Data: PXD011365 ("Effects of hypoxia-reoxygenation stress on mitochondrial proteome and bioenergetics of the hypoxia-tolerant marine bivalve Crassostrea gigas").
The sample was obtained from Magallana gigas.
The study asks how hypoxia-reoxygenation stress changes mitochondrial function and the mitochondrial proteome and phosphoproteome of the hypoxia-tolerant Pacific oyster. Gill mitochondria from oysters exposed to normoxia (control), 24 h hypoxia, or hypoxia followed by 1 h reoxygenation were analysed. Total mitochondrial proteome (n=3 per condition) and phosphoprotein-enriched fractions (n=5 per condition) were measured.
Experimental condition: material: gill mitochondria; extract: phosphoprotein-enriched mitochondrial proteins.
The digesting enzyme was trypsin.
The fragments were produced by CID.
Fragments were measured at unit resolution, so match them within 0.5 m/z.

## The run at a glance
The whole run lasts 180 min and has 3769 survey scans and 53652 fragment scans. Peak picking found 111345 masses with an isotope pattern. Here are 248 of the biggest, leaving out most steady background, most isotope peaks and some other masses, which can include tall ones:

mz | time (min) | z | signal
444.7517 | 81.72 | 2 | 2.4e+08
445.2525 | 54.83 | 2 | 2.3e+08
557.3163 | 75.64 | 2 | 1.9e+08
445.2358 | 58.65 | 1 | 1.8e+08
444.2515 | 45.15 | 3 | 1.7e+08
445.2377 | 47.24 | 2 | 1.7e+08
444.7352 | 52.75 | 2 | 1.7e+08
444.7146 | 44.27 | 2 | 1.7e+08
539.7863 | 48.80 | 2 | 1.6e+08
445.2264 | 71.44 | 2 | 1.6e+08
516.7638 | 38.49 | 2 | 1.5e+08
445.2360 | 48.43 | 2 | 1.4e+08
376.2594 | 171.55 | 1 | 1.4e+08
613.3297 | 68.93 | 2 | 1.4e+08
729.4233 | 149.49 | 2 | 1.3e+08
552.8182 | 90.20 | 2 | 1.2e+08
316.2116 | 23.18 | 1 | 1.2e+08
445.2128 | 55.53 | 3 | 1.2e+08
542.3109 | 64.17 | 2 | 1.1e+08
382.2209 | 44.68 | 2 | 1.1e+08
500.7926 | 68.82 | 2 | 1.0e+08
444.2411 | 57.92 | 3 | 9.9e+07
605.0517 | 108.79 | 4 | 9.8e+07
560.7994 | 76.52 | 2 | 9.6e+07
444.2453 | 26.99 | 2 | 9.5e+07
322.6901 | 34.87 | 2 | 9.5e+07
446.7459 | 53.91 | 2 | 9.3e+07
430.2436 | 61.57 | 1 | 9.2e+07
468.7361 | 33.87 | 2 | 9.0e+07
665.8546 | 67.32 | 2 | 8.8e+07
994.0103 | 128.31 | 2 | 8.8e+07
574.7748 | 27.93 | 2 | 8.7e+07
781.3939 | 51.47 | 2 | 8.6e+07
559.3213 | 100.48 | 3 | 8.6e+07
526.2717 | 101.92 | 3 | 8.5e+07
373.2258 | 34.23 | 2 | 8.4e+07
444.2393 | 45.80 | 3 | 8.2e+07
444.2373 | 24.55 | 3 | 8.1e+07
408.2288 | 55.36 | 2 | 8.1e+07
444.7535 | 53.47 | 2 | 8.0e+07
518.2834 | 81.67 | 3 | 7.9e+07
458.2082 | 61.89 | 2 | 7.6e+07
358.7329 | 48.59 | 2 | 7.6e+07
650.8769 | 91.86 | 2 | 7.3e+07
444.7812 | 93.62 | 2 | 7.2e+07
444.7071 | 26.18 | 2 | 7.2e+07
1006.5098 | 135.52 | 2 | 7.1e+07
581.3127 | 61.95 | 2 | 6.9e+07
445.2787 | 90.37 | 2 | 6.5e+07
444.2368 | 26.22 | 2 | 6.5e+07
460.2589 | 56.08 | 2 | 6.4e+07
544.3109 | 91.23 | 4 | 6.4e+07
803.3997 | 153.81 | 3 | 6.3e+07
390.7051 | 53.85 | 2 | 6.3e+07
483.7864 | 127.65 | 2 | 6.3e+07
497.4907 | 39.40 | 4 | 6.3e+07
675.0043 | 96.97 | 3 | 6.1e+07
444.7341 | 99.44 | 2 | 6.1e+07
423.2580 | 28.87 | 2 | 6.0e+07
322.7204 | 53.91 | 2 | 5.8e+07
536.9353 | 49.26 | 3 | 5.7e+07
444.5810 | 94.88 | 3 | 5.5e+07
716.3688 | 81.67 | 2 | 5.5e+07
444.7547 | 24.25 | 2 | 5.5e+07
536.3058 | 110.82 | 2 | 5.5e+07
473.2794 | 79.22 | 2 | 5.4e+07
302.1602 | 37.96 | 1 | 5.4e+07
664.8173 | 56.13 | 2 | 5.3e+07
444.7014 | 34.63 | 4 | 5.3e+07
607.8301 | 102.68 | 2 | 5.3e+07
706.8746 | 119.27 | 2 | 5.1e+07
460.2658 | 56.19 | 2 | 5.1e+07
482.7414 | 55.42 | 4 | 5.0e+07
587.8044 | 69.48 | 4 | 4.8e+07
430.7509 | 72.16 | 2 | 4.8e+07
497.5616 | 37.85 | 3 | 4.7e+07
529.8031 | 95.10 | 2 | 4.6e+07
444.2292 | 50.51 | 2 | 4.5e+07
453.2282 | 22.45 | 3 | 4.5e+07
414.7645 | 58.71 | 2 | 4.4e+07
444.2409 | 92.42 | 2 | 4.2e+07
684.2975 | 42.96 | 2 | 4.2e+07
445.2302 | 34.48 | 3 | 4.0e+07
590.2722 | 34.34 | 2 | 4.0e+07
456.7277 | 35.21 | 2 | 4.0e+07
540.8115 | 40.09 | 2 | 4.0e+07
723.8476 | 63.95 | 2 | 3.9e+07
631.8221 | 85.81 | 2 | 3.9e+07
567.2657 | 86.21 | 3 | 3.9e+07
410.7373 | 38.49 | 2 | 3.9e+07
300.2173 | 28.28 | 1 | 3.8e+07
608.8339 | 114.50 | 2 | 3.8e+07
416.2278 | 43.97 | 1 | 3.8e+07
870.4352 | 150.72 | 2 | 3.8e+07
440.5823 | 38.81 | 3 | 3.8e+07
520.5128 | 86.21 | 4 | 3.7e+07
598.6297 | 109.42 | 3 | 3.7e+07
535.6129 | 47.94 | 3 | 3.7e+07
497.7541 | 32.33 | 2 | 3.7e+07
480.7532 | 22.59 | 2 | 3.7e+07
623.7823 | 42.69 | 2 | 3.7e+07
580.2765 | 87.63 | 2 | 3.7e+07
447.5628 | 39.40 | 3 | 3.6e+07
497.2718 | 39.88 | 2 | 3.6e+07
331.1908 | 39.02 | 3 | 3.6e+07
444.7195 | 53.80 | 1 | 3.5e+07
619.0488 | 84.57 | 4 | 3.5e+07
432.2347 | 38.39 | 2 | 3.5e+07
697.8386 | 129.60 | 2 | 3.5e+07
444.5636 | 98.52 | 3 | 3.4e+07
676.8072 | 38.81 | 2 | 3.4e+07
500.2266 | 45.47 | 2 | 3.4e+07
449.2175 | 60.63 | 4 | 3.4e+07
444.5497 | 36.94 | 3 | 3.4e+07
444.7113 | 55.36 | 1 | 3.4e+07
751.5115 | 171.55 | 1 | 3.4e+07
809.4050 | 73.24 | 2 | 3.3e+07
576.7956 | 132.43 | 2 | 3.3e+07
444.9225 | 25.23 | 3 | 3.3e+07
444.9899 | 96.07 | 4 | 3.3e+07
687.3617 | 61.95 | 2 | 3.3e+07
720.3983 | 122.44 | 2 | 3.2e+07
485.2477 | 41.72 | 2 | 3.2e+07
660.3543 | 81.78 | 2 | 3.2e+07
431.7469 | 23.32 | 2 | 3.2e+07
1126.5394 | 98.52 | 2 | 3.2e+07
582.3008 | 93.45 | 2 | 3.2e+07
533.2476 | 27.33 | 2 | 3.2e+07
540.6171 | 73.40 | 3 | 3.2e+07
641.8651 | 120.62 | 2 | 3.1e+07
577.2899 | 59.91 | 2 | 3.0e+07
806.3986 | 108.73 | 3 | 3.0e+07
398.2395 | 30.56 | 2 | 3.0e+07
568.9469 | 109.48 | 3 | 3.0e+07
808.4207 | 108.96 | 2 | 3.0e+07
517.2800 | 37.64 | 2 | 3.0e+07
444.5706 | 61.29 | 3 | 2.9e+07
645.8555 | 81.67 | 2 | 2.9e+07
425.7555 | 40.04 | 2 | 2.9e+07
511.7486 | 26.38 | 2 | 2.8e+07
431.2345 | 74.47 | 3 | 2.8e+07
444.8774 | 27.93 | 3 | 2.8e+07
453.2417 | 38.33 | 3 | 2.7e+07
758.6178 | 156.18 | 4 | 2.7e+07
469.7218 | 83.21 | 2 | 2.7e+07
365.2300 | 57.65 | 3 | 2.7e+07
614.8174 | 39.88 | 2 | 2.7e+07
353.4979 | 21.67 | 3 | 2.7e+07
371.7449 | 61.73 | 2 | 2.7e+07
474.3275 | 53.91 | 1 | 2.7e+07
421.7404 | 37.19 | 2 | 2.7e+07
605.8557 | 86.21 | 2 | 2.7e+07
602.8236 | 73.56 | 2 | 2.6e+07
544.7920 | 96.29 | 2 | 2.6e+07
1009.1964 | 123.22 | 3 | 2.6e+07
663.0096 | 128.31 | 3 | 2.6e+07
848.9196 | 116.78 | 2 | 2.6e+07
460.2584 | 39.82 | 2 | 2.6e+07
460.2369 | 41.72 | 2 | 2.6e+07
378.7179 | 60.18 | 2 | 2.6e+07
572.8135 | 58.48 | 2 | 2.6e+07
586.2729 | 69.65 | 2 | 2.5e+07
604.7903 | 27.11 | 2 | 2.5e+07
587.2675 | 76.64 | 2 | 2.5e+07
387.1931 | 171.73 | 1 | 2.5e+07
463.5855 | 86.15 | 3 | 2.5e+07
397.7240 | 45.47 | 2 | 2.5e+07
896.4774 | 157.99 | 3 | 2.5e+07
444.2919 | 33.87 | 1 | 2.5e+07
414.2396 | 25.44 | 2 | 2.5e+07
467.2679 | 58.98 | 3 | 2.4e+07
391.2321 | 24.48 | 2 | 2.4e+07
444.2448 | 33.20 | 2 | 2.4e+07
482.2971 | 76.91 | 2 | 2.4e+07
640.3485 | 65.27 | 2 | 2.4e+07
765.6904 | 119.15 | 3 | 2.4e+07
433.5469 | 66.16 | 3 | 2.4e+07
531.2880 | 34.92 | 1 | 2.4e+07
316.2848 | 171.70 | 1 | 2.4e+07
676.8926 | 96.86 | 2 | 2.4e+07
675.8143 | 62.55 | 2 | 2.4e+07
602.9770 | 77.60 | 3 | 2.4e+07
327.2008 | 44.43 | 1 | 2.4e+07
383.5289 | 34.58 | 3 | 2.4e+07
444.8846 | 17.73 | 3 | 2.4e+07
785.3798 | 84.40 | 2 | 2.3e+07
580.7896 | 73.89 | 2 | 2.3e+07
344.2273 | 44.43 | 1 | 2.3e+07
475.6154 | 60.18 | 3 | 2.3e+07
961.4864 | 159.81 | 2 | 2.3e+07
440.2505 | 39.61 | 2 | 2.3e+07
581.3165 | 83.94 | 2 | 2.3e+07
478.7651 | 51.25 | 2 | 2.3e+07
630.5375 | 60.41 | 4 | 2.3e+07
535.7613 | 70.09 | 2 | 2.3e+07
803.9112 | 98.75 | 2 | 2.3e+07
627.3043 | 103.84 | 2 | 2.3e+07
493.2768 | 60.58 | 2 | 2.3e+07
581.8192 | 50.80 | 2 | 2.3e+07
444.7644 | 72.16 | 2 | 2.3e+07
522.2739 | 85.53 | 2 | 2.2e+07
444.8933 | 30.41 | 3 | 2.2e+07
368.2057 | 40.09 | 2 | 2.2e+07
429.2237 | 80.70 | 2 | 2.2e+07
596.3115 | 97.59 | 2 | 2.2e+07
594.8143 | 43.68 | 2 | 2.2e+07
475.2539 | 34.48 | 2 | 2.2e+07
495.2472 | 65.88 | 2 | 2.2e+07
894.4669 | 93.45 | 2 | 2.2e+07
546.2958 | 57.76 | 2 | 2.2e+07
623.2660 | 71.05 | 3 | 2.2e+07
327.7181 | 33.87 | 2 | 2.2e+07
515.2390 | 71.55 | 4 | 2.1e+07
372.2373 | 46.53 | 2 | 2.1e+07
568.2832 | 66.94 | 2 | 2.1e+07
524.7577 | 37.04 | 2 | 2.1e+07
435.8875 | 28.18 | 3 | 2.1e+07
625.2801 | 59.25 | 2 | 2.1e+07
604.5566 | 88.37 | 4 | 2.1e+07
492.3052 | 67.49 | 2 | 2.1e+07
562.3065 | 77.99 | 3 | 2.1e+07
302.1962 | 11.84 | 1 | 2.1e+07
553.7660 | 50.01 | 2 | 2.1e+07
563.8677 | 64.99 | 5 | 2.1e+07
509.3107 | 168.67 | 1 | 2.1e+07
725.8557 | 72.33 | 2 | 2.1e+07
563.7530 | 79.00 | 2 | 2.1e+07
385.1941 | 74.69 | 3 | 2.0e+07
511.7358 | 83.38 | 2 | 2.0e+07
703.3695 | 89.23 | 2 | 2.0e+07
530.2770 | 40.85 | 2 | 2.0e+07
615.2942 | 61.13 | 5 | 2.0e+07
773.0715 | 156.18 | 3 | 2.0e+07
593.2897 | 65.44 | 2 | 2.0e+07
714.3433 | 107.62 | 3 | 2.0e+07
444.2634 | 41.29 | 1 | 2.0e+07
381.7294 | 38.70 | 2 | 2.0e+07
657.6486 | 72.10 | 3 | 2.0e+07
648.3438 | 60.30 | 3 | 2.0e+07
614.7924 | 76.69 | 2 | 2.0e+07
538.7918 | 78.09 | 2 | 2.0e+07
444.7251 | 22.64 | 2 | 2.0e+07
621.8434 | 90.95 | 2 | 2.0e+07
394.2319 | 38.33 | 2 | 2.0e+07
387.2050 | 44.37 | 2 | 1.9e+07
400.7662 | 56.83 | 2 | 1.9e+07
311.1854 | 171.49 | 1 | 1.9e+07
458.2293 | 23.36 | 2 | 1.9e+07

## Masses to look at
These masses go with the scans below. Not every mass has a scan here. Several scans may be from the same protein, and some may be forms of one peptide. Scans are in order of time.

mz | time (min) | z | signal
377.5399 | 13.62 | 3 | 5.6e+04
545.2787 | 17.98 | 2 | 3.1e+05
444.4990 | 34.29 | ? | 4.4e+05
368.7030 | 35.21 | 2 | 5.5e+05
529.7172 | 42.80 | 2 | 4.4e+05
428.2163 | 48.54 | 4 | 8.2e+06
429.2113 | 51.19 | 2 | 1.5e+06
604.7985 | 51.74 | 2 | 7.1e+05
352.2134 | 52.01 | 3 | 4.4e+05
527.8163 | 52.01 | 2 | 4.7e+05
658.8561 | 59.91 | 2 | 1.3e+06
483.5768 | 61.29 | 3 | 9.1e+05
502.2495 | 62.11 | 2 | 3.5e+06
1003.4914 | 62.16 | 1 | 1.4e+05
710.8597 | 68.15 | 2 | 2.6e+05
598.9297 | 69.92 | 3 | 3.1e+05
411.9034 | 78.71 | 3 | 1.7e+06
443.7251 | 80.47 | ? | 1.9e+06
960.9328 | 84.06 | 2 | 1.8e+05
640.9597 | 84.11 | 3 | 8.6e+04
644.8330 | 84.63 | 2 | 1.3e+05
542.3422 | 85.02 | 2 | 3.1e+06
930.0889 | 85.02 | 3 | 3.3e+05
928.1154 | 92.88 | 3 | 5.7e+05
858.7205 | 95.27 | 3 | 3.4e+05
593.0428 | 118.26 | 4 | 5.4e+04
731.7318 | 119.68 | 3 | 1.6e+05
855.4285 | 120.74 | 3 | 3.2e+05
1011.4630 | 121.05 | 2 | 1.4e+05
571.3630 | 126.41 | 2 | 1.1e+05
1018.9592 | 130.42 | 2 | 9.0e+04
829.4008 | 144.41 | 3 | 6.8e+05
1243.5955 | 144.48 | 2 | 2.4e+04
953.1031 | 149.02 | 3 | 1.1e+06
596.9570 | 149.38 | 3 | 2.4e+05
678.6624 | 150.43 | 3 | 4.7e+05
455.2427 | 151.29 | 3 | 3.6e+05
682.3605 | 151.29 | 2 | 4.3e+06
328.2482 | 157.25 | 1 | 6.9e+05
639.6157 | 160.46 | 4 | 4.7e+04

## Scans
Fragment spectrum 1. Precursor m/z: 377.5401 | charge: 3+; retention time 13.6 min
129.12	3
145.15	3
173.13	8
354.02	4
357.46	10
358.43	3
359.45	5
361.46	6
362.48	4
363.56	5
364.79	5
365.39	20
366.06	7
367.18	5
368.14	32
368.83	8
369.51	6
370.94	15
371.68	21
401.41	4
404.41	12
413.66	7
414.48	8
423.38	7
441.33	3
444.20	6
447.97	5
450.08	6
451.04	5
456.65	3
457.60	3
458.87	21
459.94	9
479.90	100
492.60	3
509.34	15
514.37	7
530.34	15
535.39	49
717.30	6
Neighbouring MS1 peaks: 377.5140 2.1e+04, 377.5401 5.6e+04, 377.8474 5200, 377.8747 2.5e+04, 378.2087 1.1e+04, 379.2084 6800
Ion assignments: 129.12 y1-H2O+ | 145.15 a2+ | 173.13 b2+ | 371.68 precursor-H2O+++ | 423.38 y8++ | 479.90 y9++ | 530.34 y10++ | 717.30 y7+
Sequences that fit:
  ATIKPEDAASK (confidence 0.99)
Protein: Filamin-C (CGI_10003521, K1PW06, Magallana gigas)

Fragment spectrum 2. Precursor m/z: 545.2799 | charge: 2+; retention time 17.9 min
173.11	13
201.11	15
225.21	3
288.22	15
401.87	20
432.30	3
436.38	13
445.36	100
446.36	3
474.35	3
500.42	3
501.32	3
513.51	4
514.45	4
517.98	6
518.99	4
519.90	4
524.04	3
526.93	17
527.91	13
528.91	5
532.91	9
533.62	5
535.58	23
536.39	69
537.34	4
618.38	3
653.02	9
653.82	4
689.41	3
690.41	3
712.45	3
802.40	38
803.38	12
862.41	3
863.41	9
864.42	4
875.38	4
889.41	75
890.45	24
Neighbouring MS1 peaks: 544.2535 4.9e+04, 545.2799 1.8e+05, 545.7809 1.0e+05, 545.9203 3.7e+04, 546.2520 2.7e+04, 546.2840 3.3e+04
Ion assignments: 173.11 a2+ | 201.11 b2+ | 288.22 b3+ | 401.87 y8++ | 432.30 y4+ | 436.38 y9-H2O++ | 445.36 y9++ | 501.32 a6+ | 536.39 precursor-H2O++ | 618.38 y6+ | 802.40 y8+ | 803.38 y8+ 13C | 889.41 y9+ | 890.45 y9+ 13C
Sequences that fit:
  TVSPSGEGTVR (confidence 0.99)
Protein: Filamin-C (CGI_10003521, K1PW06, Magallana gigas)

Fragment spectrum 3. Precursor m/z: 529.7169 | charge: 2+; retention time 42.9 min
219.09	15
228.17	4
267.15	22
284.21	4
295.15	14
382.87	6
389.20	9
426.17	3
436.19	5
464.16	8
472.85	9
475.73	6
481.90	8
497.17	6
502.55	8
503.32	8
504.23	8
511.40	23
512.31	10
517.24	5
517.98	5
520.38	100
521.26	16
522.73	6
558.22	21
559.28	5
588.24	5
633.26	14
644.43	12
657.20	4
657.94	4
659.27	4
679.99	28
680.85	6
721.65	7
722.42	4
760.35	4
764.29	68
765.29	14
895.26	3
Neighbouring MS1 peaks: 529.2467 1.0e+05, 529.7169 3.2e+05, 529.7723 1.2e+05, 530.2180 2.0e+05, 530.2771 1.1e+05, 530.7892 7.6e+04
Ion assignments: 267.15 a2+ | 295.15 b2+ | 382.87 y6++ | 426.17 b3+ | 504.23 y4+ | 520.38 precursor-H2O++ | 633.26 y5+ | 764.29 y6+ | 765.29 y6+ 13C | 895.26 y7+
Sequences that fit:
  YMMEEAER (confidence 0.98)
Protein: GDP-Man:Man(3)GlcNAc(2)-PP-Dol alpha-1,2-mannosyltransferase (A0A8W8MQP6, Magallana gigas)

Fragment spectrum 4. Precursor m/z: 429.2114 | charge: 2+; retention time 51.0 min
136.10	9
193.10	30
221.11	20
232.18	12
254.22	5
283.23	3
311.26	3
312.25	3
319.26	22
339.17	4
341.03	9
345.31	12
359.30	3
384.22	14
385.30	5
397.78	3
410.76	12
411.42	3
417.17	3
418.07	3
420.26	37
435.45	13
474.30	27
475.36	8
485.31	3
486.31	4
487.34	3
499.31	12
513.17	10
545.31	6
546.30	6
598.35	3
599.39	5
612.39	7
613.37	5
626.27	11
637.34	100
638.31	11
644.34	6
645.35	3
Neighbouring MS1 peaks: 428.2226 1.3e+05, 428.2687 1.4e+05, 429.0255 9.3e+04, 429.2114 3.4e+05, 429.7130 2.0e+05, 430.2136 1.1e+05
Ion assignments: 136.10 imm. Y | 193.10 a2+ | 221.11 b2+ | 232.18 y2+ | 319.26 y5++ | 345.31 y3+ | 384.22 b3+ | 385.30 b3+ 13C | 420.26 precursor-H2O++ | 474.30 y4+ | 475.36 y4+ 13C | 513.17 b4+ | 598.35 a5+ | 626.27 b5+ | 637.34 y5+ | 638.31 y5+ 13C
Sequences that fit:
  GYYELGR (confidence 0.98)
Protein: ABC-type glutathione-S-conjugate transporter (A0A8W8KS48, Magallana gigas)

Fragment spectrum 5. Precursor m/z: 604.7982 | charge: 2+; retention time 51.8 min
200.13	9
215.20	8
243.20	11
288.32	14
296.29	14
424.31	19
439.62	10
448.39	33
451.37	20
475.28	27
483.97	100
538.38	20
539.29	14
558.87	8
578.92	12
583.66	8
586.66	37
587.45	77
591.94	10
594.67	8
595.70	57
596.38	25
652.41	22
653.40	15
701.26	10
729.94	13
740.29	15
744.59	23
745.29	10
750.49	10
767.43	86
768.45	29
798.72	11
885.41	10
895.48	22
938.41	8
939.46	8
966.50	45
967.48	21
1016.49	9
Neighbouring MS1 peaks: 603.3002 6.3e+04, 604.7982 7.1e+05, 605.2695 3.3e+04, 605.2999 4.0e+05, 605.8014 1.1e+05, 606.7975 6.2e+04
Ion assignments: 215.20 a2+ | 243.20 b2+ | 288.32 y2+ | 296.29 b3-H2O+ | 424.31 b4-H2O+ | 448.39 y7++ | 451.37 y3+ | 483.97 y8++ | 538.38 y4+ | 595.70 precursor-H2O++ | 652.41 y5+ | 740.29 b7-H2O+ | 767.43 y6+ | 768.45 y6+ 13C | 895.48 y7+ | 966.50 y8+ | 967.48 y8+ 13C | 1016.49 b9-H2O+
Sequences that fit:
  EIAQDNSYLR (confidence 0.99)
Protein: Iron-sulfur cluster assembly 2 homolog, mitochondrial (A0A8W8HSS9, Magallana gigas)

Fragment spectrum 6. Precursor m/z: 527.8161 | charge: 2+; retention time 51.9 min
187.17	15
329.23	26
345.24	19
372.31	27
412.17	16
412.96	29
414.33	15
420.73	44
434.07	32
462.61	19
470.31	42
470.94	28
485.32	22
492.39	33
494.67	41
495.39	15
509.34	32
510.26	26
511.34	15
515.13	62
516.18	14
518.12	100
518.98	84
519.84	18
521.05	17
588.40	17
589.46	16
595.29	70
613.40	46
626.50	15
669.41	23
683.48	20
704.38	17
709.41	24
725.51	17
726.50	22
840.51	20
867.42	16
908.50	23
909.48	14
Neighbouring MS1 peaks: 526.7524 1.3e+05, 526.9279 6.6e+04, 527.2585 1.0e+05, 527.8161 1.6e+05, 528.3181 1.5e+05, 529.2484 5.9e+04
Ion assignments: 187.17 a2+ or y2-NH3+ | 329.23 b3+ | 372.31 y4+ | 414.33 a4+ | 420.73 y8++ | 470.31 y9++ | 485.32 y5+ | 613.40 y6+ | 683.48 b6+ | 726.50 y7+ | 840.51 y8+ | 908.50 b9+ | 909.48 b9+ 13C
Sequences that fit:
  DVNIKIPAGK (confidence 0.99)
Protein: ABC-type glutathione-S-conjugate transporter (A0A8W8KS48, Magallana gigas)

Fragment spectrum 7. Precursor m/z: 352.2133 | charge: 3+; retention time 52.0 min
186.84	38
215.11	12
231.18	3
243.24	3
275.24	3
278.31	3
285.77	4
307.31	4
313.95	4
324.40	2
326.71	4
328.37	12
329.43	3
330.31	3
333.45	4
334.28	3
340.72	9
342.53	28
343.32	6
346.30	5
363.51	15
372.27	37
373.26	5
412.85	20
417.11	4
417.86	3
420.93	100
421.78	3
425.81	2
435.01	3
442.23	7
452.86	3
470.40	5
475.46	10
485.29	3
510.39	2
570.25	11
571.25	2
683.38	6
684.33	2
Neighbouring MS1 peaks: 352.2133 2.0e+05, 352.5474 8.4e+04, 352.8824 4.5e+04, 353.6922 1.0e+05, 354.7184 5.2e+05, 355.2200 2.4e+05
The same neutral mass as scan 6, in a different charge state and at about the same time. The peaks in common include scan 6's b6+, y4+, y5+, y8++ and y9++.
Ion assignments: 186.84 y4++ | 215.11 b2+ | 243.24 y5++ | 275.24 y3+ | 285.77 b5++ | 307.31 y6++ | 342.53 b6++ | 363.51 y7++ | 372.27 y4+ | 373.26 y4+ 13C | 420.93 y8++ | 442.23 b4+ | 470.40 y9++ | 485.29 y5+ | 570.25 b5+ | 571.25 b5+ 13C | 683.38 b6+ | 684.33 b6+ 13C
Sequences that fit:
  DVNIKIPAGK (confidence 0.99)
Protein: ABC-type glutathione-S-conjugate transporter (A0A8W8KS48, Magallana gigas)

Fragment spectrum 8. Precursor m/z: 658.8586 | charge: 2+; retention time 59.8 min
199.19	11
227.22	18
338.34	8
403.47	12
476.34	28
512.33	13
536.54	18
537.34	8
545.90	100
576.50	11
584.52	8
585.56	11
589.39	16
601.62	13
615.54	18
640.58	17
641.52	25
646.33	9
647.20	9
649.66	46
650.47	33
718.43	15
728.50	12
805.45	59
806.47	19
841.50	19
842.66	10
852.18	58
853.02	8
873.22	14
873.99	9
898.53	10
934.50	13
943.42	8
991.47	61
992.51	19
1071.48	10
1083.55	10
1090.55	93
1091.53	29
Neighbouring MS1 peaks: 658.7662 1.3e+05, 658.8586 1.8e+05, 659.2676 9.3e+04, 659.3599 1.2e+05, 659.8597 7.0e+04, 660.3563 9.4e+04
Ion assignments: 199.19 a2+ | 227.22 b2+ | 403.47 y8++ | 476.34 y5+ | 512.33 b5+ | 545.90 y11++ | 589.39 y6+ | 649.66 precursor-H2O++ | 718.43 y7+ | 728.50 b7+ | 805.45 y8+ | 806.47 y8+ 13C | 841.50 b8+ | 842.66 b8+ 13C | 898.53 b9+ | 934.50 y9+ | 991.47 y10+ | 992.51 y10+ 13C | 1083.55 b11+ | 1090.55 y11+ | 1091.53 y11+ 13C
Sequences that fit:
  IIVGESELGNASK (confidence 0.99)
Protein: Filamin-C (CGI_10003521, K1PW06, Magallana gigas)

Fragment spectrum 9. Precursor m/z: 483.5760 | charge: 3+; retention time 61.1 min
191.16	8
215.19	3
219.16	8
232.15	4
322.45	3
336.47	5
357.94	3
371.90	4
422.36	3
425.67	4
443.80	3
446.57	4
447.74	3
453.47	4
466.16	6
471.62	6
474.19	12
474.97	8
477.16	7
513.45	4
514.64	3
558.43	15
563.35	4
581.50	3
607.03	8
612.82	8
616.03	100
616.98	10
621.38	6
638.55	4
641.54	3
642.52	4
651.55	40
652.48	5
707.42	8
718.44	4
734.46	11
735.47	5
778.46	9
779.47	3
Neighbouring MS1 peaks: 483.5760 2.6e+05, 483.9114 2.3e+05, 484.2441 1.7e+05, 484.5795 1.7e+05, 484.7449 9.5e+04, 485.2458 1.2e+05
Ion assignments: 191.16 a2+ | 219.16 b2+ | 443.80 b9++ | 558.43 y11++ | 563.35 y5+ | 607.03 y12-H2O++ | 616.03 y12++ | 651.55 y13++ | 707.42 y7+ | 778.46 y8+ | 779.47 y8+ 13C
Sequences that fit:
  FADSHIAGSPFTAK (confidence 0.99)
Protein: Filamin-C (CGI_10003521, K1PW06, Magallana gigas)

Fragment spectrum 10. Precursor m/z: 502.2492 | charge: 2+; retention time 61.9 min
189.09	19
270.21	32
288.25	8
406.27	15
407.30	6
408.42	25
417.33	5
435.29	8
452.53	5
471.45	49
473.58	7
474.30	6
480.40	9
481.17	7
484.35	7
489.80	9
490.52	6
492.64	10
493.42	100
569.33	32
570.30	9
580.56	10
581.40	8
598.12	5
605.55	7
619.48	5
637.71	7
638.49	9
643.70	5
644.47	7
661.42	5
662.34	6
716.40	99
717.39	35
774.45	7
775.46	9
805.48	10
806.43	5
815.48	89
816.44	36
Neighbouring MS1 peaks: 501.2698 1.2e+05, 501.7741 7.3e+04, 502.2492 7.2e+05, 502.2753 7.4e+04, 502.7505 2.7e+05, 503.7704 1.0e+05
Ion assignments: 189.09 b2+ | 270.21 b3-H2O+ | 288.25 b3+ | 406.27 y4+ | 408.42 y7++ | 417.33 b4-H2O+ | 435.29 b4+ | 493.42 precursor-H2O++ | 569.33 y5+ | 570.30 y5+ 13C | 716.40 y6+ | 717.39 y6+ 13C | 815.48 y7+ | 816.44 y7+ 13C
Sequences that fit:
  TSVFYGMAK (confidence 0.99)
Protein: ABC-type glutathione-S-conjugate transporter (A0A8W8KS48, Magallana gigas)

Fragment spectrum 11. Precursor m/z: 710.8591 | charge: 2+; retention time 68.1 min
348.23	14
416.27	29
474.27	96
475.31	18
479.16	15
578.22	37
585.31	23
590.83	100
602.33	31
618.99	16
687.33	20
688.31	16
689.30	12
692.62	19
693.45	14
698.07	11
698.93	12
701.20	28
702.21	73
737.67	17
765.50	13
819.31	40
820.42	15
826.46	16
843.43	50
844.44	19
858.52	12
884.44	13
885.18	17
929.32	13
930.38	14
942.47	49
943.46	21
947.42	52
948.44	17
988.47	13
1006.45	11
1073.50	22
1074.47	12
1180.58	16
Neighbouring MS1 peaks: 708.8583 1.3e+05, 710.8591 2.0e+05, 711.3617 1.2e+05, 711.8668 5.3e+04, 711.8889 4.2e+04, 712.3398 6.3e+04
Ion assignments: 348.23 b3+ | 474.27 y4+ | 475.31 y4+ 13C | 479.16 b4+ | 578.22 b5+ | 585.31 y5-NH3+ | 602.33 y5+ | 618.99 y10++ | 702.21 precursor-H2O++ | 819.31 b7+ | 820.42 b7+ 13C | 843.43 y7+ | 844.44 y7+ 13C | 929.32 b8-H2O+ | 930.38 b8-NH3+ | 942.47 y8+ | 943.46 y8+ 13C | 947.42 b8+ | 948.44 b8+ 13C | 1073.50 y9+ | 1074.47 y9+ 13C
Sequences that fit:
  SPYMVQIQPETK (confidence 0.99)
Protein: Filamin-C (CGI_10003521, K1PW06, Magallana gigas)

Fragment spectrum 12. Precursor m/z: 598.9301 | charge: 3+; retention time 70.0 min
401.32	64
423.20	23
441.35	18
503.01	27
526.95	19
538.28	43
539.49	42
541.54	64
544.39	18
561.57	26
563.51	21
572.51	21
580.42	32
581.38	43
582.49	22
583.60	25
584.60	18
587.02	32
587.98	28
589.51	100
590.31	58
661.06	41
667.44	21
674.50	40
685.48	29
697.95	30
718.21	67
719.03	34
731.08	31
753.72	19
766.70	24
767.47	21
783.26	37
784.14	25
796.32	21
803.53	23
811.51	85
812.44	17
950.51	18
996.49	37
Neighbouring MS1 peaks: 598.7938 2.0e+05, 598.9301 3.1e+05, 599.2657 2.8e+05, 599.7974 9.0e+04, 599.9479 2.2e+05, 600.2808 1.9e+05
Ion assignments: 401.32 y3+ | 503.01 y12+++ | 538.28 y4+ | 541.54 y13+++ | 661.06 y10++ | 667.44 y5-H2O+ | 685.48 y5+ | 697.95 b11++ | 718.21 b6+ or y11++ | 753.72 y12++ | 796.32 y6-NH3+ | 811.51 y13++
Sequences that fit:
  (ac)-MDADKDTYQFHPER (confidence 0.99)
Protein: DNA-directed RNA polymerases I and III subunit RPAC2 (CGI_10016261, K1QKY4, Magallana gigas)

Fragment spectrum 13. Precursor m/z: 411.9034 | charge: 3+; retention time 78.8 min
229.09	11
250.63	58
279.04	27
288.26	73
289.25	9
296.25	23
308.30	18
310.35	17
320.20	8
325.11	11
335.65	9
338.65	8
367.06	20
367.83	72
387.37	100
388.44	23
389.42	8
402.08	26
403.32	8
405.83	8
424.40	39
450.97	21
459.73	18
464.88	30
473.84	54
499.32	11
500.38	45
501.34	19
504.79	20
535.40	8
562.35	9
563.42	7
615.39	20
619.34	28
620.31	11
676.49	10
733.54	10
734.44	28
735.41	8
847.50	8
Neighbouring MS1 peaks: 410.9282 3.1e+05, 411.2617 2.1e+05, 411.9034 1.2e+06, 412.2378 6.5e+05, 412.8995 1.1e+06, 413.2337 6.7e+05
Ion assignments: 250.63 y4++ | 288.26 y2+ | 308.30 y5++ | 310.35 b5++ | 320.20 b2+ | 367.83 b6++ | 387.37 y3+ | 388.44 y3+ 13C | 405.83 precursor-H2O+++ | 424.40 b7++ | 464.88 b8-H2O++ | 473.84 b8++ | 500.38 y4+ | 501.34 y4+ 13C | 615.39 y5+ | 619.34 b5+ | 620.31 b5+ 13C | 734.44 b6+ | 735.41 b6+ 13C | 847.50 b7+
Sequences that fit:
  YREGLDLVLR (confidence 0.99)
Protein: ABC-type glutathione-S-conjugate transporter (A0A8W8KS48, Magallana gigas)

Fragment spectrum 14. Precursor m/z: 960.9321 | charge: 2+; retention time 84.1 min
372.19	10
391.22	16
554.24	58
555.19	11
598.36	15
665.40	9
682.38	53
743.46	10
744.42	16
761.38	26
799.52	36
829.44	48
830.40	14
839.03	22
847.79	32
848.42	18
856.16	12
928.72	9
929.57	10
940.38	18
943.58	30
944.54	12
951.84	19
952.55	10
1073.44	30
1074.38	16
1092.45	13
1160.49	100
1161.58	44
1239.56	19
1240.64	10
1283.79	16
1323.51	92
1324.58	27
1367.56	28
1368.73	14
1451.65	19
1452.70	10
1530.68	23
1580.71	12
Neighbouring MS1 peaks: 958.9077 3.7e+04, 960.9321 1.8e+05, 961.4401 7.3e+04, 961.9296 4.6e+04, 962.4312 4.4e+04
Ion assignments: 391.22 y3+ | 554.24 y4+ | 555.19 y4+ 13C | 598.36 b5+ | 682.38 y5+ | 743.46 b6-H2O+ | 744.42 b6-NH3+ | 761.38 b6+ | 829.44 y6+ | 839.03 y13-H2O++ | 847.79 y13++ | 848.42 b7+ | 940.38 y7-H2O+ | 951.84 precursor-H2O++ | 1073.44 y8+ | 1074.38 y8+ 13C | 1092.45 b9+ | 1160.49 y9+ | 1161.58 y9+ 13C | 1239.56 b10+ | 1240.64 b10+ 13C | 1323.51 y10+ | 1324.58 y10+ 13C | 1367.56 b11+ | 1368.73 b11+ 13C | 1451.65 y11+ | 1452.70 y11+ 13C | 1530.68 b12+ | 1580.71 y12+
Sequences that fit:
  IINEQYSDEFQYTDR (confidence 0.99)
Protein: GDP-Man:Man(3)GlcNAc(2)-PP-Dol alpha-1,2-mannosyltransferase (A0A8W8MQP6, Magallana gigas)

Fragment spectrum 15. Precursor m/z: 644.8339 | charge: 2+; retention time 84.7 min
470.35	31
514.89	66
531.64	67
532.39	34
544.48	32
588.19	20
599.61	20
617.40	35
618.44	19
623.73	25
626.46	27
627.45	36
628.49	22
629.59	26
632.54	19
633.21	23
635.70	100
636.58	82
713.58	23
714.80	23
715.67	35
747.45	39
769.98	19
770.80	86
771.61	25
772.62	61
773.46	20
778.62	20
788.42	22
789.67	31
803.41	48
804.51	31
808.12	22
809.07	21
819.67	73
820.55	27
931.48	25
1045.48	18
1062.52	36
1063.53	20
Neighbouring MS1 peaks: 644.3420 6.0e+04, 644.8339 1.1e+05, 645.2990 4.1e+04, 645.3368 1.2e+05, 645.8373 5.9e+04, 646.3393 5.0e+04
Ion assignments: 470.35 y4+ | 617.40 y5+ | 635.70 precursor-H2O++ | 803.41 y7+ | 804.51 y7+ 13C | 931.48 y8+ | 1045.48 b9+ or y9-NH3+ | 1062.52 y9+ | 1063.53 y9+ 13C
Sequences that fit:
  LLMQGEFPEPK (confidence 0.99)
Protein: DEX1 C-terminal domain-containing protein (CGI_10016522, K1QNN4, Magallana gigas)

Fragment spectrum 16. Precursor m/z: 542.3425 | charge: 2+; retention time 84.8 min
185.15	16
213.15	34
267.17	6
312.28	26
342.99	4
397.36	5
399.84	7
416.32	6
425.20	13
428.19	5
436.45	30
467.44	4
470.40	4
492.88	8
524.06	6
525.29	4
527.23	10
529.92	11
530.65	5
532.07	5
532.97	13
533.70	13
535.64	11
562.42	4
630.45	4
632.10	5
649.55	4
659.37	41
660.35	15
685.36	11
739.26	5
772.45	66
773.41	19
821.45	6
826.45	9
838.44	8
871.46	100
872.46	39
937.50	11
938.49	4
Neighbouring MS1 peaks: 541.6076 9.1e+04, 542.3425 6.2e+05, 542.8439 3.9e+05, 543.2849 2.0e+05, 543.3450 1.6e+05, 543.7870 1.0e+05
Ion assignments: 185.15 a2+ | 213.15 b2+ | 312.28 b3+ | 397.36 a4+ | 416.32 y4+ | 425.20 b4+ | 436.45 y8++ | 492.88 y9++ | 527.23 y5-NH3+ | 659.37 y6+ | 660.35 y6+ 13C | 772.45 y7+ | 773.41 y7+ 13C | 821.45 b8-NH3+ | 838.44 b8+ | 871.46 y8+ | 872.46 y8+ 13C | 937.50 b9+ | 938.49 b9+ 13C
Sequences that fit:
  VLVLDQGLVK (confidence 0.99)
Protein: ABC-type glutathione-S-conjugate transporter (A0A8W8KS48, Magallana gigas)

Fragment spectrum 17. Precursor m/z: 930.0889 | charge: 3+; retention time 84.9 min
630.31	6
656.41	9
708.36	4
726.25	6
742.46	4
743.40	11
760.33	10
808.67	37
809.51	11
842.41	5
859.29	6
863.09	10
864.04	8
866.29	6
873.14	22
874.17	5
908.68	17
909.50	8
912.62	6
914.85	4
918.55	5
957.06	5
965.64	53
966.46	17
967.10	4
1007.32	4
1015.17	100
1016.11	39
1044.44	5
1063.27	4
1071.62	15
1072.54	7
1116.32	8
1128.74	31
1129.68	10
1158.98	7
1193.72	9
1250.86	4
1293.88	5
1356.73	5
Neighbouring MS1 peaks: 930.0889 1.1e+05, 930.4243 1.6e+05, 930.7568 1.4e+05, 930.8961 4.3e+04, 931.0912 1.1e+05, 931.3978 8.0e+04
Ion assignments: 630.31 b6-NH3+ | 743.40 b7-NH3+ | 760.33 b7+ | 808.67 y13++ | 842.41 b8-NH3+ | 859.29 b8+ | 873.14 y14++ | 908.68 y15++ | 965.64 y16++ | 1015.17 y17++ | 1044.44 b10+ | 1071.62 y18++ | 1128.74 y19++
Sequences that fit:
  SSDNENIVNAEPTEQEEDYHNIIK (confidence 0.90)
Protein: Heat shock protein 75 kDa, mitochondrial (A0A8W8LBP7, Magallana gigas)

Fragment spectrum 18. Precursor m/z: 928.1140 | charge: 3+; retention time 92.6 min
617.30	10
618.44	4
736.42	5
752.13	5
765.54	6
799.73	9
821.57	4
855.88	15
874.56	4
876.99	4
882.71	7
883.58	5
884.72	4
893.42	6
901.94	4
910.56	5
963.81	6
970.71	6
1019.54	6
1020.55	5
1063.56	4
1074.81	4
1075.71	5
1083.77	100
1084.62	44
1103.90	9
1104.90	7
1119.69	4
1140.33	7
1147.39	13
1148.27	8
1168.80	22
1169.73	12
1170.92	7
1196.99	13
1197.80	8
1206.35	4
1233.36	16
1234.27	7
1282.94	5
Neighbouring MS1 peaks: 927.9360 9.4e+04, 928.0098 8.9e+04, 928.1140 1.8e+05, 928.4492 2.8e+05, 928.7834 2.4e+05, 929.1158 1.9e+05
Ion assignments: 617.30 b6+ | 618.44 b6+ 13C | 821.57 y15++ | 855.88 y24+++ | 970.71 y18++ | 1083.77 y20++ | 1168.80 y22++ | 1233.36 y23++
Sequences that fit:
  AFVEGLPEGLQHEC(cam)GE(me)GGQNLSVGQR (confidence 0.10)
  AFVEGLPEGLQHE(me)C(cam)GEGGQNLSVGQR (confidence 0.10)
  AFVEGLPEGIQHE(me)C(cam)GEGGQNLSVGQR (confidence 0.10)
Protein: ABC-type glutathione-S-conjugate transporter (A0A8W8KS48, Magallana gigas), if the peptide is right

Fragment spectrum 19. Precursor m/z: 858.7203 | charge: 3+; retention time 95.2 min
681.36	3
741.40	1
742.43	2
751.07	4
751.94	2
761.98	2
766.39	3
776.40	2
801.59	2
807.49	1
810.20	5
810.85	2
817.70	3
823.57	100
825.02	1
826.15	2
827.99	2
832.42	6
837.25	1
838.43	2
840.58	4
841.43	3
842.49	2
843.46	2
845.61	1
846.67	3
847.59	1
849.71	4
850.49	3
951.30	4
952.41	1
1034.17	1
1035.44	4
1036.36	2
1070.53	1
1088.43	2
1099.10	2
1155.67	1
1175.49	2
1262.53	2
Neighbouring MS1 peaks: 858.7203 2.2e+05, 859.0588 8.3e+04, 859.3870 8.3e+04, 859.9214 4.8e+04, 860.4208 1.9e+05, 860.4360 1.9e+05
Ion assignments: none made
Sequences that fit: unidentified

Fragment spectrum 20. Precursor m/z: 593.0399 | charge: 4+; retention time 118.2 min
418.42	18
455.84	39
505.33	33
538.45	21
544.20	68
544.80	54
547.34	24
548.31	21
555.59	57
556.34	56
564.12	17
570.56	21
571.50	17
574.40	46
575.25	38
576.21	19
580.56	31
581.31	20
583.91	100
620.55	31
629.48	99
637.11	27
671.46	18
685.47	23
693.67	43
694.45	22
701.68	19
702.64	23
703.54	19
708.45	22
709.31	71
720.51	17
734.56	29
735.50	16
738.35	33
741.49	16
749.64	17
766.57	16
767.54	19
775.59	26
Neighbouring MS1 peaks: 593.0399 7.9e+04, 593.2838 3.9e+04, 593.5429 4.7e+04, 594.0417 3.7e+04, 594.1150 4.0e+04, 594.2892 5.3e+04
Ion assignments: 505.33 y11++ | 629.48 y13++ | 693.67 y14++ | 738.35 b7+ | 767.54 y15++
Sequences that fit:
  DMHIPGSPFEFTVGPITGGGSHK isolated at M+1 (confidence 0.90)
Protein: Filamin-C (CGI_10003521, K1PW06, Magallana gigas)

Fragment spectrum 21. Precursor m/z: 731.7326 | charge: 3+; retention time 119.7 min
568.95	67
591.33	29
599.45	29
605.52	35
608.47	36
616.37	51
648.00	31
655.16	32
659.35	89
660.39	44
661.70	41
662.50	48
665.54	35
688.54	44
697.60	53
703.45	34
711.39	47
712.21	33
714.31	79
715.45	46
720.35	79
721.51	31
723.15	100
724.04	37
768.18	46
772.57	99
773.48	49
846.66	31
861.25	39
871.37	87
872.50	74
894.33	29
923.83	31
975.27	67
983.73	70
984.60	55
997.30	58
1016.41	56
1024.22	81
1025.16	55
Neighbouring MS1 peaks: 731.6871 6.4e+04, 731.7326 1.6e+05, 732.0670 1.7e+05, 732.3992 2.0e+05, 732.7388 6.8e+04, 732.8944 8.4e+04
Compared with scan 16, this peptide measures about 1109.51 Da heavier. Shared peaks include that scan's y6+, y7+ and y8+.
Ion assignments: 605.52 b10++ | 659.35 y6+ | 660.39 y6+ 13C | 711.39 b12++ | 768.18 b13++ | 772.57 y7+ | 773.48 y7+ 13C | 871.37 y8+ | 983.73 y17++ | 1024.22 b18++
Sequences that fit:
  LNTIM(ox)DYDKVLVLDQGLVK (confidence 0.90)
Protein: ABC-type glutathione-S-conjugate transporter (A0A8W8KS48, Magallana gigas)

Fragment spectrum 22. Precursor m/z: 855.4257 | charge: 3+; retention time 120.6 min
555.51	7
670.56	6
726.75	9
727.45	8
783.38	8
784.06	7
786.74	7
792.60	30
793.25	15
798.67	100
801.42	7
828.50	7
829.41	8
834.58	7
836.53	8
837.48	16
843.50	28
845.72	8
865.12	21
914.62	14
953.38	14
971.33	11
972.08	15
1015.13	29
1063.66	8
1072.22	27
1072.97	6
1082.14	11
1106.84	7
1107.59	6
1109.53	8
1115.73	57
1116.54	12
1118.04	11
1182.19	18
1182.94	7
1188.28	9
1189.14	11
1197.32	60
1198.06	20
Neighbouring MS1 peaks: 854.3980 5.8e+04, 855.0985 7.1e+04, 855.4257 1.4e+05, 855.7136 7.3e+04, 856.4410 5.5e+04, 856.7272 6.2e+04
Ion assignments: 555.51 y11++ | 726.75 y14++ | 783.38 y15++ | 792.60 y22-H2O+++ | 798.67 y22+++ | 865.12 y16++ | 914.62 y17++ | 971.33 y18++ | 1015.13 y19++ | 1072.22 y20++ | 1109.53 y11+ | 1115.73 y21++ | 1188.28 y22-H2O++ | 1197.32 y22++
Sequences that fit:
  AVYSNSNVYLLDDPLSAVDSHVGK isolated at M+1 (confidence 0.55)
  AVYSNSDVYLLDDPLSAVDSHVGK (confidence 0.30)
Protein: ABC-type glutathione-S-conjugate transporter (A0A8W8KKZ6, Magallana gigas), if the peptide is right

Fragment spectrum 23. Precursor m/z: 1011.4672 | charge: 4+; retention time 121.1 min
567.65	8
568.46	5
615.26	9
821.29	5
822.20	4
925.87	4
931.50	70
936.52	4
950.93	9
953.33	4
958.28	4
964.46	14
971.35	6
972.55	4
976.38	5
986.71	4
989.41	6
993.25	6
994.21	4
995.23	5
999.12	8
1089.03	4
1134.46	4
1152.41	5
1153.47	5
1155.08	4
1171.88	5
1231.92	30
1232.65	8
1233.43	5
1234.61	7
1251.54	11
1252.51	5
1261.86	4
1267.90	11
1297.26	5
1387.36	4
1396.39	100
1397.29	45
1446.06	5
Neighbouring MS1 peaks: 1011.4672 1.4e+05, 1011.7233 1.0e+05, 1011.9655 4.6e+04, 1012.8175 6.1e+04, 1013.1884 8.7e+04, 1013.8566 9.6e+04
Ion assignments: 931.50 y24+++ | 964.46 y25+++ | 971.35 b10-H2O+ | 989.41 b10+ | 1134.46 b11-H2O+ | 1152.41 b11+ | 1153.47 b11+ 13C | 1231.92 y21++ | 1234.61 b12-NH3+ | 1251.54 b12+ | 1252.51 b12+ 13C | 1297.26 y22++ | 1396.39 y24++
Sequences that fit:
  QNPDGTFGATYVPTMPGEYTVEVTHC(cam)DKPLEESPFK isolated at M+1 (confidence 0.60)
Protein: Filamin-C (CGI_10003521, K1PW06, Magallana gigas), if the peptide is right

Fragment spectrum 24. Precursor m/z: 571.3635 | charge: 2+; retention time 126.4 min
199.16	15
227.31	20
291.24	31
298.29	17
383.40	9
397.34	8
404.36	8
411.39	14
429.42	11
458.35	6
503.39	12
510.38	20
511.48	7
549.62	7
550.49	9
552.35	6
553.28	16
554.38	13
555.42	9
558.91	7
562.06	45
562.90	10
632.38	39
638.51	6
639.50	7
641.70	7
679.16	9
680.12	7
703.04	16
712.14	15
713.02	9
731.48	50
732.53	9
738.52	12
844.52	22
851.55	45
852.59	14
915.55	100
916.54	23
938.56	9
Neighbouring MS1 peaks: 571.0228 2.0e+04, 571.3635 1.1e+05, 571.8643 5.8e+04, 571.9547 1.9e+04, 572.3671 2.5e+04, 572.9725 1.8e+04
Ion assignments: 199.16 a2+ | 227.31 b2+ | 291.24 y3+ | 298.29 b3+ | 383.40 a4+ | 404.36 y4+ | 411.39 b4+ | 458.35 y9++ | 503.39 y5+ | 510.38 b5+ | 511.48 b5+ 13C | 562.06 precursor-H2O++ | 632.38 y6+ | 639.50 b6+ | 731.48 y7+ | 732.53 y7+ 13C | 738.52 b7+ | 844.52 y8+ | 851.55 b8+ | 852.59 b8+ 13C | 915.55 y9+ | 916.54 y9+ 13C | 938.56 b9+
Sequences that fit:
  LIALVEVLSGK (confidence 0.99)
Protein: Filamin-C (CGI_10003521, K1PW06, Magallana gigas)

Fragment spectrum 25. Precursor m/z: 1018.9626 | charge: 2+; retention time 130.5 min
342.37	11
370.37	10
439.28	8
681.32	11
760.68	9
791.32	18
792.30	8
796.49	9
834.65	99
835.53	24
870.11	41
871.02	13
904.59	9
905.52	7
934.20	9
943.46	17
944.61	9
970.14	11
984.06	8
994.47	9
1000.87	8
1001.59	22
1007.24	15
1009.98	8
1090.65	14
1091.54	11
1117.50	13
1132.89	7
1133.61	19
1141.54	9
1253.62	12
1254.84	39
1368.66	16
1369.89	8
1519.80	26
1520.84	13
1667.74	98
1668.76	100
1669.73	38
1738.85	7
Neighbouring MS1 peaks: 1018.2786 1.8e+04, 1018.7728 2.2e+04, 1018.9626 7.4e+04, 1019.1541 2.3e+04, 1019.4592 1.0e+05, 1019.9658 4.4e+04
Ion assignments: 342.37 a5+ | 370.37 b5+ | 681.32 y5+ | 796.49 y6+ | 834.65 y13++ | 870.11 y14++ | 934.20 y16++ | 943.46 y7+ | 944.61 y7+ 13C | 1009.98 precursor-H2O++ | 1090.65 y8+ | 1091.54 y8+ 13C | 1253.62 y9+ | 1368.66 y10+ | 1667.74 y13+ | 1668.76 y13+ 13C | 1738.85 y14+
Sequences that fit:
  LGGAAPSDDYFFDEIYEK (confidence 0.99)
Protein: Uncharacterized protein (A0A8W8ISZ3, Magallana gigas)

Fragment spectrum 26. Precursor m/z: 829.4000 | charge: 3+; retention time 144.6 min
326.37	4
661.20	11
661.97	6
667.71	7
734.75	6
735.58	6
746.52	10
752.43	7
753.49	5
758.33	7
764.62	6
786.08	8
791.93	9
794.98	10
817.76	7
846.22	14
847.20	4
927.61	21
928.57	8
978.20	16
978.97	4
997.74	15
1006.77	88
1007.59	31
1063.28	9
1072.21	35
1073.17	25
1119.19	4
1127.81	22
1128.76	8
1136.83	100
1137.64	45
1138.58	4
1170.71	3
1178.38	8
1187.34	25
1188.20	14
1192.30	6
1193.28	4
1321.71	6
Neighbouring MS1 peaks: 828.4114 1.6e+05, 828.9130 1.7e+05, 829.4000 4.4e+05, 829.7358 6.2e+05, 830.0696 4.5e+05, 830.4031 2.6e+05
Ion assignments: 667.71 y12++ | 758.33 y20+++ | 786.08 y21-H2O+++ or y21-NH3+++ | 791.93 y21+++ | 846.22 y15++ | 927.61 y16++ | 978.20 y17++ | 997.74 y18-H2O++ | 1006.77 y18++ | 1063.28 y19-H2O++ | 1072.21 y19++ | 1127.81 y20-H2O++ | 1136.83 y20++ | 1170.71 b21++ | 1187.34 y21++
Sequences that fit:
  ITEMGTYDELLSHDGAFAQFLK (confidence 0.90)
Protein: ABC-type glutathione-S-conjugate transporter (A0A8W8KS48, Magallana gigas)

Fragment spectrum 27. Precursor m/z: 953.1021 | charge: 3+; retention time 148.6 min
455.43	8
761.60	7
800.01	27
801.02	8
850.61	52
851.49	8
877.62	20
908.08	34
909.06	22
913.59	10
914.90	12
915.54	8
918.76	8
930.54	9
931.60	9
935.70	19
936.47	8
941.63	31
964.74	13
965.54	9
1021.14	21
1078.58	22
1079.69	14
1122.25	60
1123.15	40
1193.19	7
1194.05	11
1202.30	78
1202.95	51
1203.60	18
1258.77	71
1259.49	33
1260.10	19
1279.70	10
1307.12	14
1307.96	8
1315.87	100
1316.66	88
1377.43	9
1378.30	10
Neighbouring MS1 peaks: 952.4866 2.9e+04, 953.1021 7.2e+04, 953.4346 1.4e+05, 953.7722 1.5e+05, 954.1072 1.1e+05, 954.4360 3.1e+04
Ion assignments: 455.43 b4+ | 800.01 y12++ | 850.61 y13++ | 877.62 y21+++ | 908.08 y14++ | 915.54 y22+++ | 930.54 b8+ | 964.74 y15++ | 1021.14 y16++ | 1078.58 y17++ | 1122.25 y18++ | 1193.19 y19-H2O++ | 1202.30 y19++ | 1258.77 y20++ | 1259.49 b11+ | 1315.87 y21++
Sequences that fit:
  NLNLC(cam)SDLLDTPDFYWDRDDLEK (confidence 0.90)
Protein: DUF155 domain-containing protein (A0A8W8KCY6, Magallana gigas)

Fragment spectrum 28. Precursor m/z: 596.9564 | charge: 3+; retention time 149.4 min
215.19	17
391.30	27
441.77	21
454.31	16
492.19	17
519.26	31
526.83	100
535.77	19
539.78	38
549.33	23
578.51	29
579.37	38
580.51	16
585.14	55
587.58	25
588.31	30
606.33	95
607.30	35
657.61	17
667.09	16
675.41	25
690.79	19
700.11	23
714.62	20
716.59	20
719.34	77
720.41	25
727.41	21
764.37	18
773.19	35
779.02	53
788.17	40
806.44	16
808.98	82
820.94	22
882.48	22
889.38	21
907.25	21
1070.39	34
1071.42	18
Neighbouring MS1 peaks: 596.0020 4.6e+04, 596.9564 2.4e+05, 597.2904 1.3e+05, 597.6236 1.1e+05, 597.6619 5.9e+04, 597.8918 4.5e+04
Ion assignments: 215.19 b2+ | 391.30 y3+ | 441.77 y7++ | 454.31 b8++ | 492.19 y8++ | 519.26 y4+ | 526.83 b9-H2O++ | 535.77 b9++ | 588.31 y5-H2O+ | 606.33 y5+ | 607.30 y5+ 13C | 667.09 y11++ | 675.41 b6+ | 690.79 b12-H2O++ | 700.11 b12++ | 719.34 y6+ | 720.41 y6+ 13C | 764.37 b13-H2O++ | 773.19 b13++ | 788.17 y13++ | 806.44 b7+ | 882.48 y7+ | 889.38 b8-H2O+ | 907.25 b8+ | 1070.39 b9+ | 1071.42 b9+ 13C
Sequences that fit:
  VDELSMMTYLSQFPK (confidence 0.99)
Protein: Filamin-C (CGI_10003521, K1PW06, Magallana gigas)

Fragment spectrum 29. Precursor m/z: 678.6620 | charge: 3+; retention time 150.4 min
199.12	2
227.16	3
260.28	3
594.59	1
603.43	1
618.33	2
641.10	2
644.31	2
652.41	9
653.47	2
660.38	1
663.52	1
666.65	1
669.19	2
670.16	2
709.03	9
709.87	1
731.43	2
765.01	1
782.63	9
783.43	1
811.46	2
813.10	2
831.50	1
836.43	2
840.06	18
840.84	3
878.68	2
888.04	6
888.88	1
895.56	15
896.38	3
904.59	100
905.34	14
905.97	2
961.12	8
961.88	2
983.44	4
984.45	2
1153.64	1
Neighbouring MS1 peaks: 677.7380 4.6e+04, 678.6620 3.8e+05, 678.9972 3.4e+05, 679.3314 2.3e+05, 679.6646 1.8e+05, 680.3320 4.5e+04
Ion assignments: 199.12 a2+ | 227.16 b2+ | 260.28 y2+ | 618.33 b5+ | 652.41 y11++ | 709.03 y12++ | 731.43 b6+ | 782.63 y13++ | 840.06 y14++ | 888.04 b15++ | 895.56 y15-H2O++ | 904.59 y15++ | 961.12 y16++
Sequences that fit:
  LLEDFIDDTEHLSMDLK (confidence 0.99)
Protein: DUF155 domain-containing protein (A0A8W8KCY6, Magallana gigas)

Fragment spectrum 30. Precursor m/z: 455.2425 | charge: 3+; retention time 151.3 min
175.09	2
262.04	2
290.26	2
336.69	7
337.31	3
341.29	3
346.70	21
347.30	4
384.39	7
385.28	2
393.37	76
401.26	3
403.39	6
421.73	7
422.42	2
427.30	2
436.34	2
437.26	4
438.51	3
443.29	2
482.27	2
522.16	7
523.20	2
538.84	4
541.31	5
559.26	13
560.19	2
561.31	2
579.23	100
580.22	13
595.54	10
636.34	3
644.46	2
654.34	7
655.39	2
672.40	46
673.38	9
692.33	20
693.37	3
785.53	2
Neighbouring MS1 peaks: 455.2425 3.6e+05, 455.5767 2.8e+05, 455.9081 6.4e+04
Ion assignments: 175.09 b2+ | 290.26 y5++ | 336.69 b7++ | 346.70 y6++ | 393.37 b8++ | 401.26 b4+ | 403.39 y7++ | 421.73 b9++ | 522.16 y4+ | 523.20 y4+ 13C | 538.84 y10++ | 541.31 b6-H2O+ | 559.26 b6+ | 560.19 b6+ 13C | 579.23 y5+ | 580.22 y5+ 13C | 595.54 y11++ | 654.34 b7-H2O+ | 655.39 b7-H2O+ 13C | 672.40 b7+ | 673.38 b7+ 13C | 692.33 y6+ | 693.37 y6+ 13C | 785.53 b8+
Sequences that fit:
  SSLLSALLGEMDK (confidence 0.99)
Protein: ABC-type glutathione-S-conjugate transporter (A0A8W8KS48, Magallana gigas)

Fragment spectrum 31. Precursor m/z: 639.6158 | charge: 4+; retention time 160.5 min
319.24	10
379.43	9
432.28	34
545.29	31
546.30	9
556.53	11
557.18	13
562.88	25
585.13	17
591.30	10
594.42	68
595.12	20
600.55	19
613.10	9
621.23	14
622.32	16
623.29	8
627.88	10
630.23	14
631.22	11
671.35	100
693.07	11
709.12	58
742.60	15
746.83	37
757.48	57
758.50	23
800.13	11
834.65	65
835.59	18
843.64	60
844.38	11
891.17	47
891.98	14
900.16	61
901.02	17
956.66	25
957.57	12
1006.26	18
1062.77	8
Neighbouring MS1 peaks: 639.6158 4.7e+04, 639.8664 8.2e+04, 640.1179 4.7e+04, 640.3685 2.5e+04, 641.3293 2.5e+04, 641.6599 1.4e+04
Ion assignments: 319.24 y3+ | 379.43 y7++ | 432.28 y4+ | 545.29 y5+ | 546.30 y5+ 13C | 562.88 b15+++ | 600.55 b16+++ | 621.23 b6-H2O+ | 671.35 b18+++ | 693.07 b12++ | 709.12 b19+++ | 742.60 b13++ | 746.83 b20+++ | 757.48 y7+ | 758.50 y7+ 13C | 800.13 b14++ | 834.65 b15-H2O++ | 843.64 b15++ | 891.17 b16-H2O++ | 900.16 b16++ | 956.66 b17++ | 1006.26 b18++ | 1062.77 b19++
Sequences that fit:
  IMVTHGVHWLPLVDSIIVLIDGK (confidence 0.90)
Protein: ABC-type glutathione-S-conjugate transporter (A0A8W8KS48, Magallana gigas)

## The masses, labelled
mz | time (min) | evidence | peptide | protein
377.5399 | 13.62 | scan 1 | ATIKPEDAASK | Filamin-C (K1PW06)
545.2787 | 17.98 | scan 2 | TVSPSGEGTVR | Filamin-C (K1PW06)
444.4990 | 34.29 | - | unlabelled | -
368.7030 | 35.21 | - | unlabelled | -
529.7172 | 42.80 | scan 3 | YMMEEAER | GDP-Man:Man(3)GlcNAc(2)-PP-Dol alpha-1,2-mannosyltransferase (A0A8W8MQP6)
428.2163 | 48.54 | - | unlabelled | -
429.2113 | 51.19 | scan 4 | GYYELGR | ABC-type glutathione-S-conjugate transporter (A0A8W8KS48)
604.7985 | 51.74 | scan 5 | EIAQDNSYLR | Iron-sulfur cluster assembly 2 homolog, mitochondrial (A0A8W8HSS9)
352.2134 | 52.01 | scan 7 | DVNIKIPAGK | ABC-type glutathione-S-conjugate transporter (A0A8W8KS48)
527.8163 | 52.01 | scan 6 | DVNIKIPAGK | ABC-type glutathione-S-conjugate transporter (A0A8W8KS48)
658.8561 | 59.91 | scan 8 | IIVGESELGNASK | Filamin-C (K1PW06)
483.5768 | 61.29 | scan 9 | FADSHIAGSPFTAK | Filamin-C (K1PW06)
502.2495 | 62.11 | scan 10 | TSVFYGMAK | ABC-type glutathione-S-conjugate transporter (A0A8W8KS48)
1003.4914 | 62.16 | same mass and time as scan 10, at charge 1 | TSVFYGMAK | ABC-type glutathione-S-conjugate transporter (A0A8W8KS48)
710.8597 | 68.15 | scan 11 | SPYMVQIQPETK | Filamin-C (K1PW06)
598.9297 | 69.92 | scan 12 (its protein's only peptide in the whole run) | (ac)-MDADKDTYQFHPER | DNA-directed RNA polymerases I and III subunit RPAC2 (K1QKY4) (rests on one peptide)
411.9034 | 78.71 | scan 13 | YREGLDLVLR | ABC-type glutathione-S-conjugate transporter (A0A8W8KS48)
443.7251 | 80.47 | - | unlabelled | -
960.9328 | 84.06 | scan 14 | IINEQYSDEFQYTDR | GDP-Man:Man(3)GlcNAc(2)-PP-Dol alpha-1,2-mannosyltransferase (A0A8W8MQP6)
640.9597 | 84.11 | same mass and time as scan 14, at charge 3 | IINEQYSDEFQYTDR | GDP-Man:Man(3)GlcNAc(2)-PP-Dol alpha-1,2-mannosyltransferase (A0A8W8MQP6)
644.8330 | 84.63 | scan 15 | LLMQGEFPEPK | DEX1 C-terminal domain-containing protein (K1QNN4)
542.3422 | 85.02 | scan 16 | VLVLDQGLVK | ABC-type glutathione-S-conjugate transporter (A0A8W8KS48)
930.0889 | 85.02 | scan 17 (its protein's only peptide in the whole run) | SSDNENIVNAEPTEQEEDYHNIIK | Heat shock protein 75 kDa, mitochondrial (A0A8W8LBP7) (rests on one peptide)
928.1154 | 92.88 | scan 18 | AFVEGLPEGLQHEC(cam)GE(me)GGQNLSVGQR (only a guess) | ABC-type glutathione-S-conjugate transporter (A0A8W8KS48), if the peptide is right
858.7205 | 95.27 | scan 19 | unlabelled | -
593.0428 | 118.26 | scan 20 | DMHIPGSPFEFTVGPITGGGSHK isolated at M+1 | Filamin-C (K1PW06)
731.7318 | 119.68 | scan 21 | LNTIM(ox)DYDKVLVLDQGLVK | ABC-type glutathione-S-conjugate transporter (A0A8W8KS48)
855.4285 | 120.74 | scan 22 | AVYSNSNVYLLDDPLSAVDSHVGK isolated at M+1 (uncertain) | ABC-type glutathione-S-conjugate transporter (A0A8W8KKZ6), if the peptide is right
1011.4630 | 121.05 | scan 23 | QNPDGTFGATYVPTMPGEYTVEVTHC(cam)DKPLEESPFK isolated at M+1 (uncertain) | Filamin-C (K1PW06), if the peptide is right
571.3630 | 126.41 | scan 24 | LIALVEVLSGK | Filamin-C (K1PW06)
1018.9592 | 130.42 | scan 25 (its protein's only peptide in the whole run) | LGGAAPSDDYFFDEIYEK | Uncharacterized protein (A0A8W8ISZ3) (rests on one peptide)
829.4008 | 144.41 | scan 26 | ITEMGTYDELLSHDGAFAQFLK | ABC-type glutathione-S-conjugate transporter (A0A8W8KS48)
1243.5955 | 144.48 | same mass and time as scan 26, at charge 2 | ITEMGTYDELLSHDGAFAQFLK | ABC-type glutathione-S-conjugate transporter (A0A8W8KS48)
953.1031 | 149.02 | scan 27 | NLNLC(cam)SDLLDTPDFYWDRDDLEK | DUF155 domain-containing protein (A0A8W8KCY6)
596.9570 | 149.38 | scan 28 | VDELSMMTYLSQFPK | Filamin-C (K1PW06)
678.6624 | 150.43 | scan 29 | LLEDFIDDTEHLSMDLK | DUF155 domain-containing protein (A0A8W8KCY6)
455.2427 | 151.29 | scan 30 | SSLLSALLGEMDK | ABC-type glutathione-S-conjugate transporter (A0A8W8KS48)
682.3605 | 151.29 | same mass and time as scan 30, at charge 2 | SSLLSALLGEMDK | ABC-type glutathione-S-conjugate transporter (A0A8W8KS48)
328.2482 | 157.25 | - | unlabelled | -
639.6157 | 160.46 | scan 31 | IMVTHGVHWLPLVDSIIVLIDGK | ABC-type glutathione-S-conjugate transporter (A0A8W8KS48)

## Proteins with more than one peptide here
- Scans 1, 2, 8, 9, 11, 20, 24 and 28: 8 peptides of Filamin-C (CGI_10003521, K1PW06, Magallana gigas). These scans cover residues 66-76, 303-317, 723-734, 1215-1225, 1645-1655, 2291-2304, 2390-2402 and 2591-2613 of its 3016 residues. Scan 23 may belong here too.
- Scans 3 and 14: 2 peptides of GDP-Man:Man(3)GlcNAc(2)-PP-Dol alpha-1,2-mannosyltransferase (A0A8W8MQP6, Magallana gigas). These scans cover residues 517-539 of its 543 residues.
- Scans 4, 6, 7, 10, 13, 16, 21, 26, 30 and 31: 9 peptides of ABC-type glutathione-S-conjugate transporter (A0A8W8KS48, Magallana gigas). These scans cover residues 198-204, 679-688, 701-713, 839-883, 1336-1345, 1522-1540 and 1553-1561 of its 1566 residues. Scan 18 may belong here too.
- Scans 27 and 29: 2 peptides of DUF155 domain-containing protein (A0A8W8KCY6, Magallana gigas). These scans cover residues 313-329 and 354-376 of its 458 residues.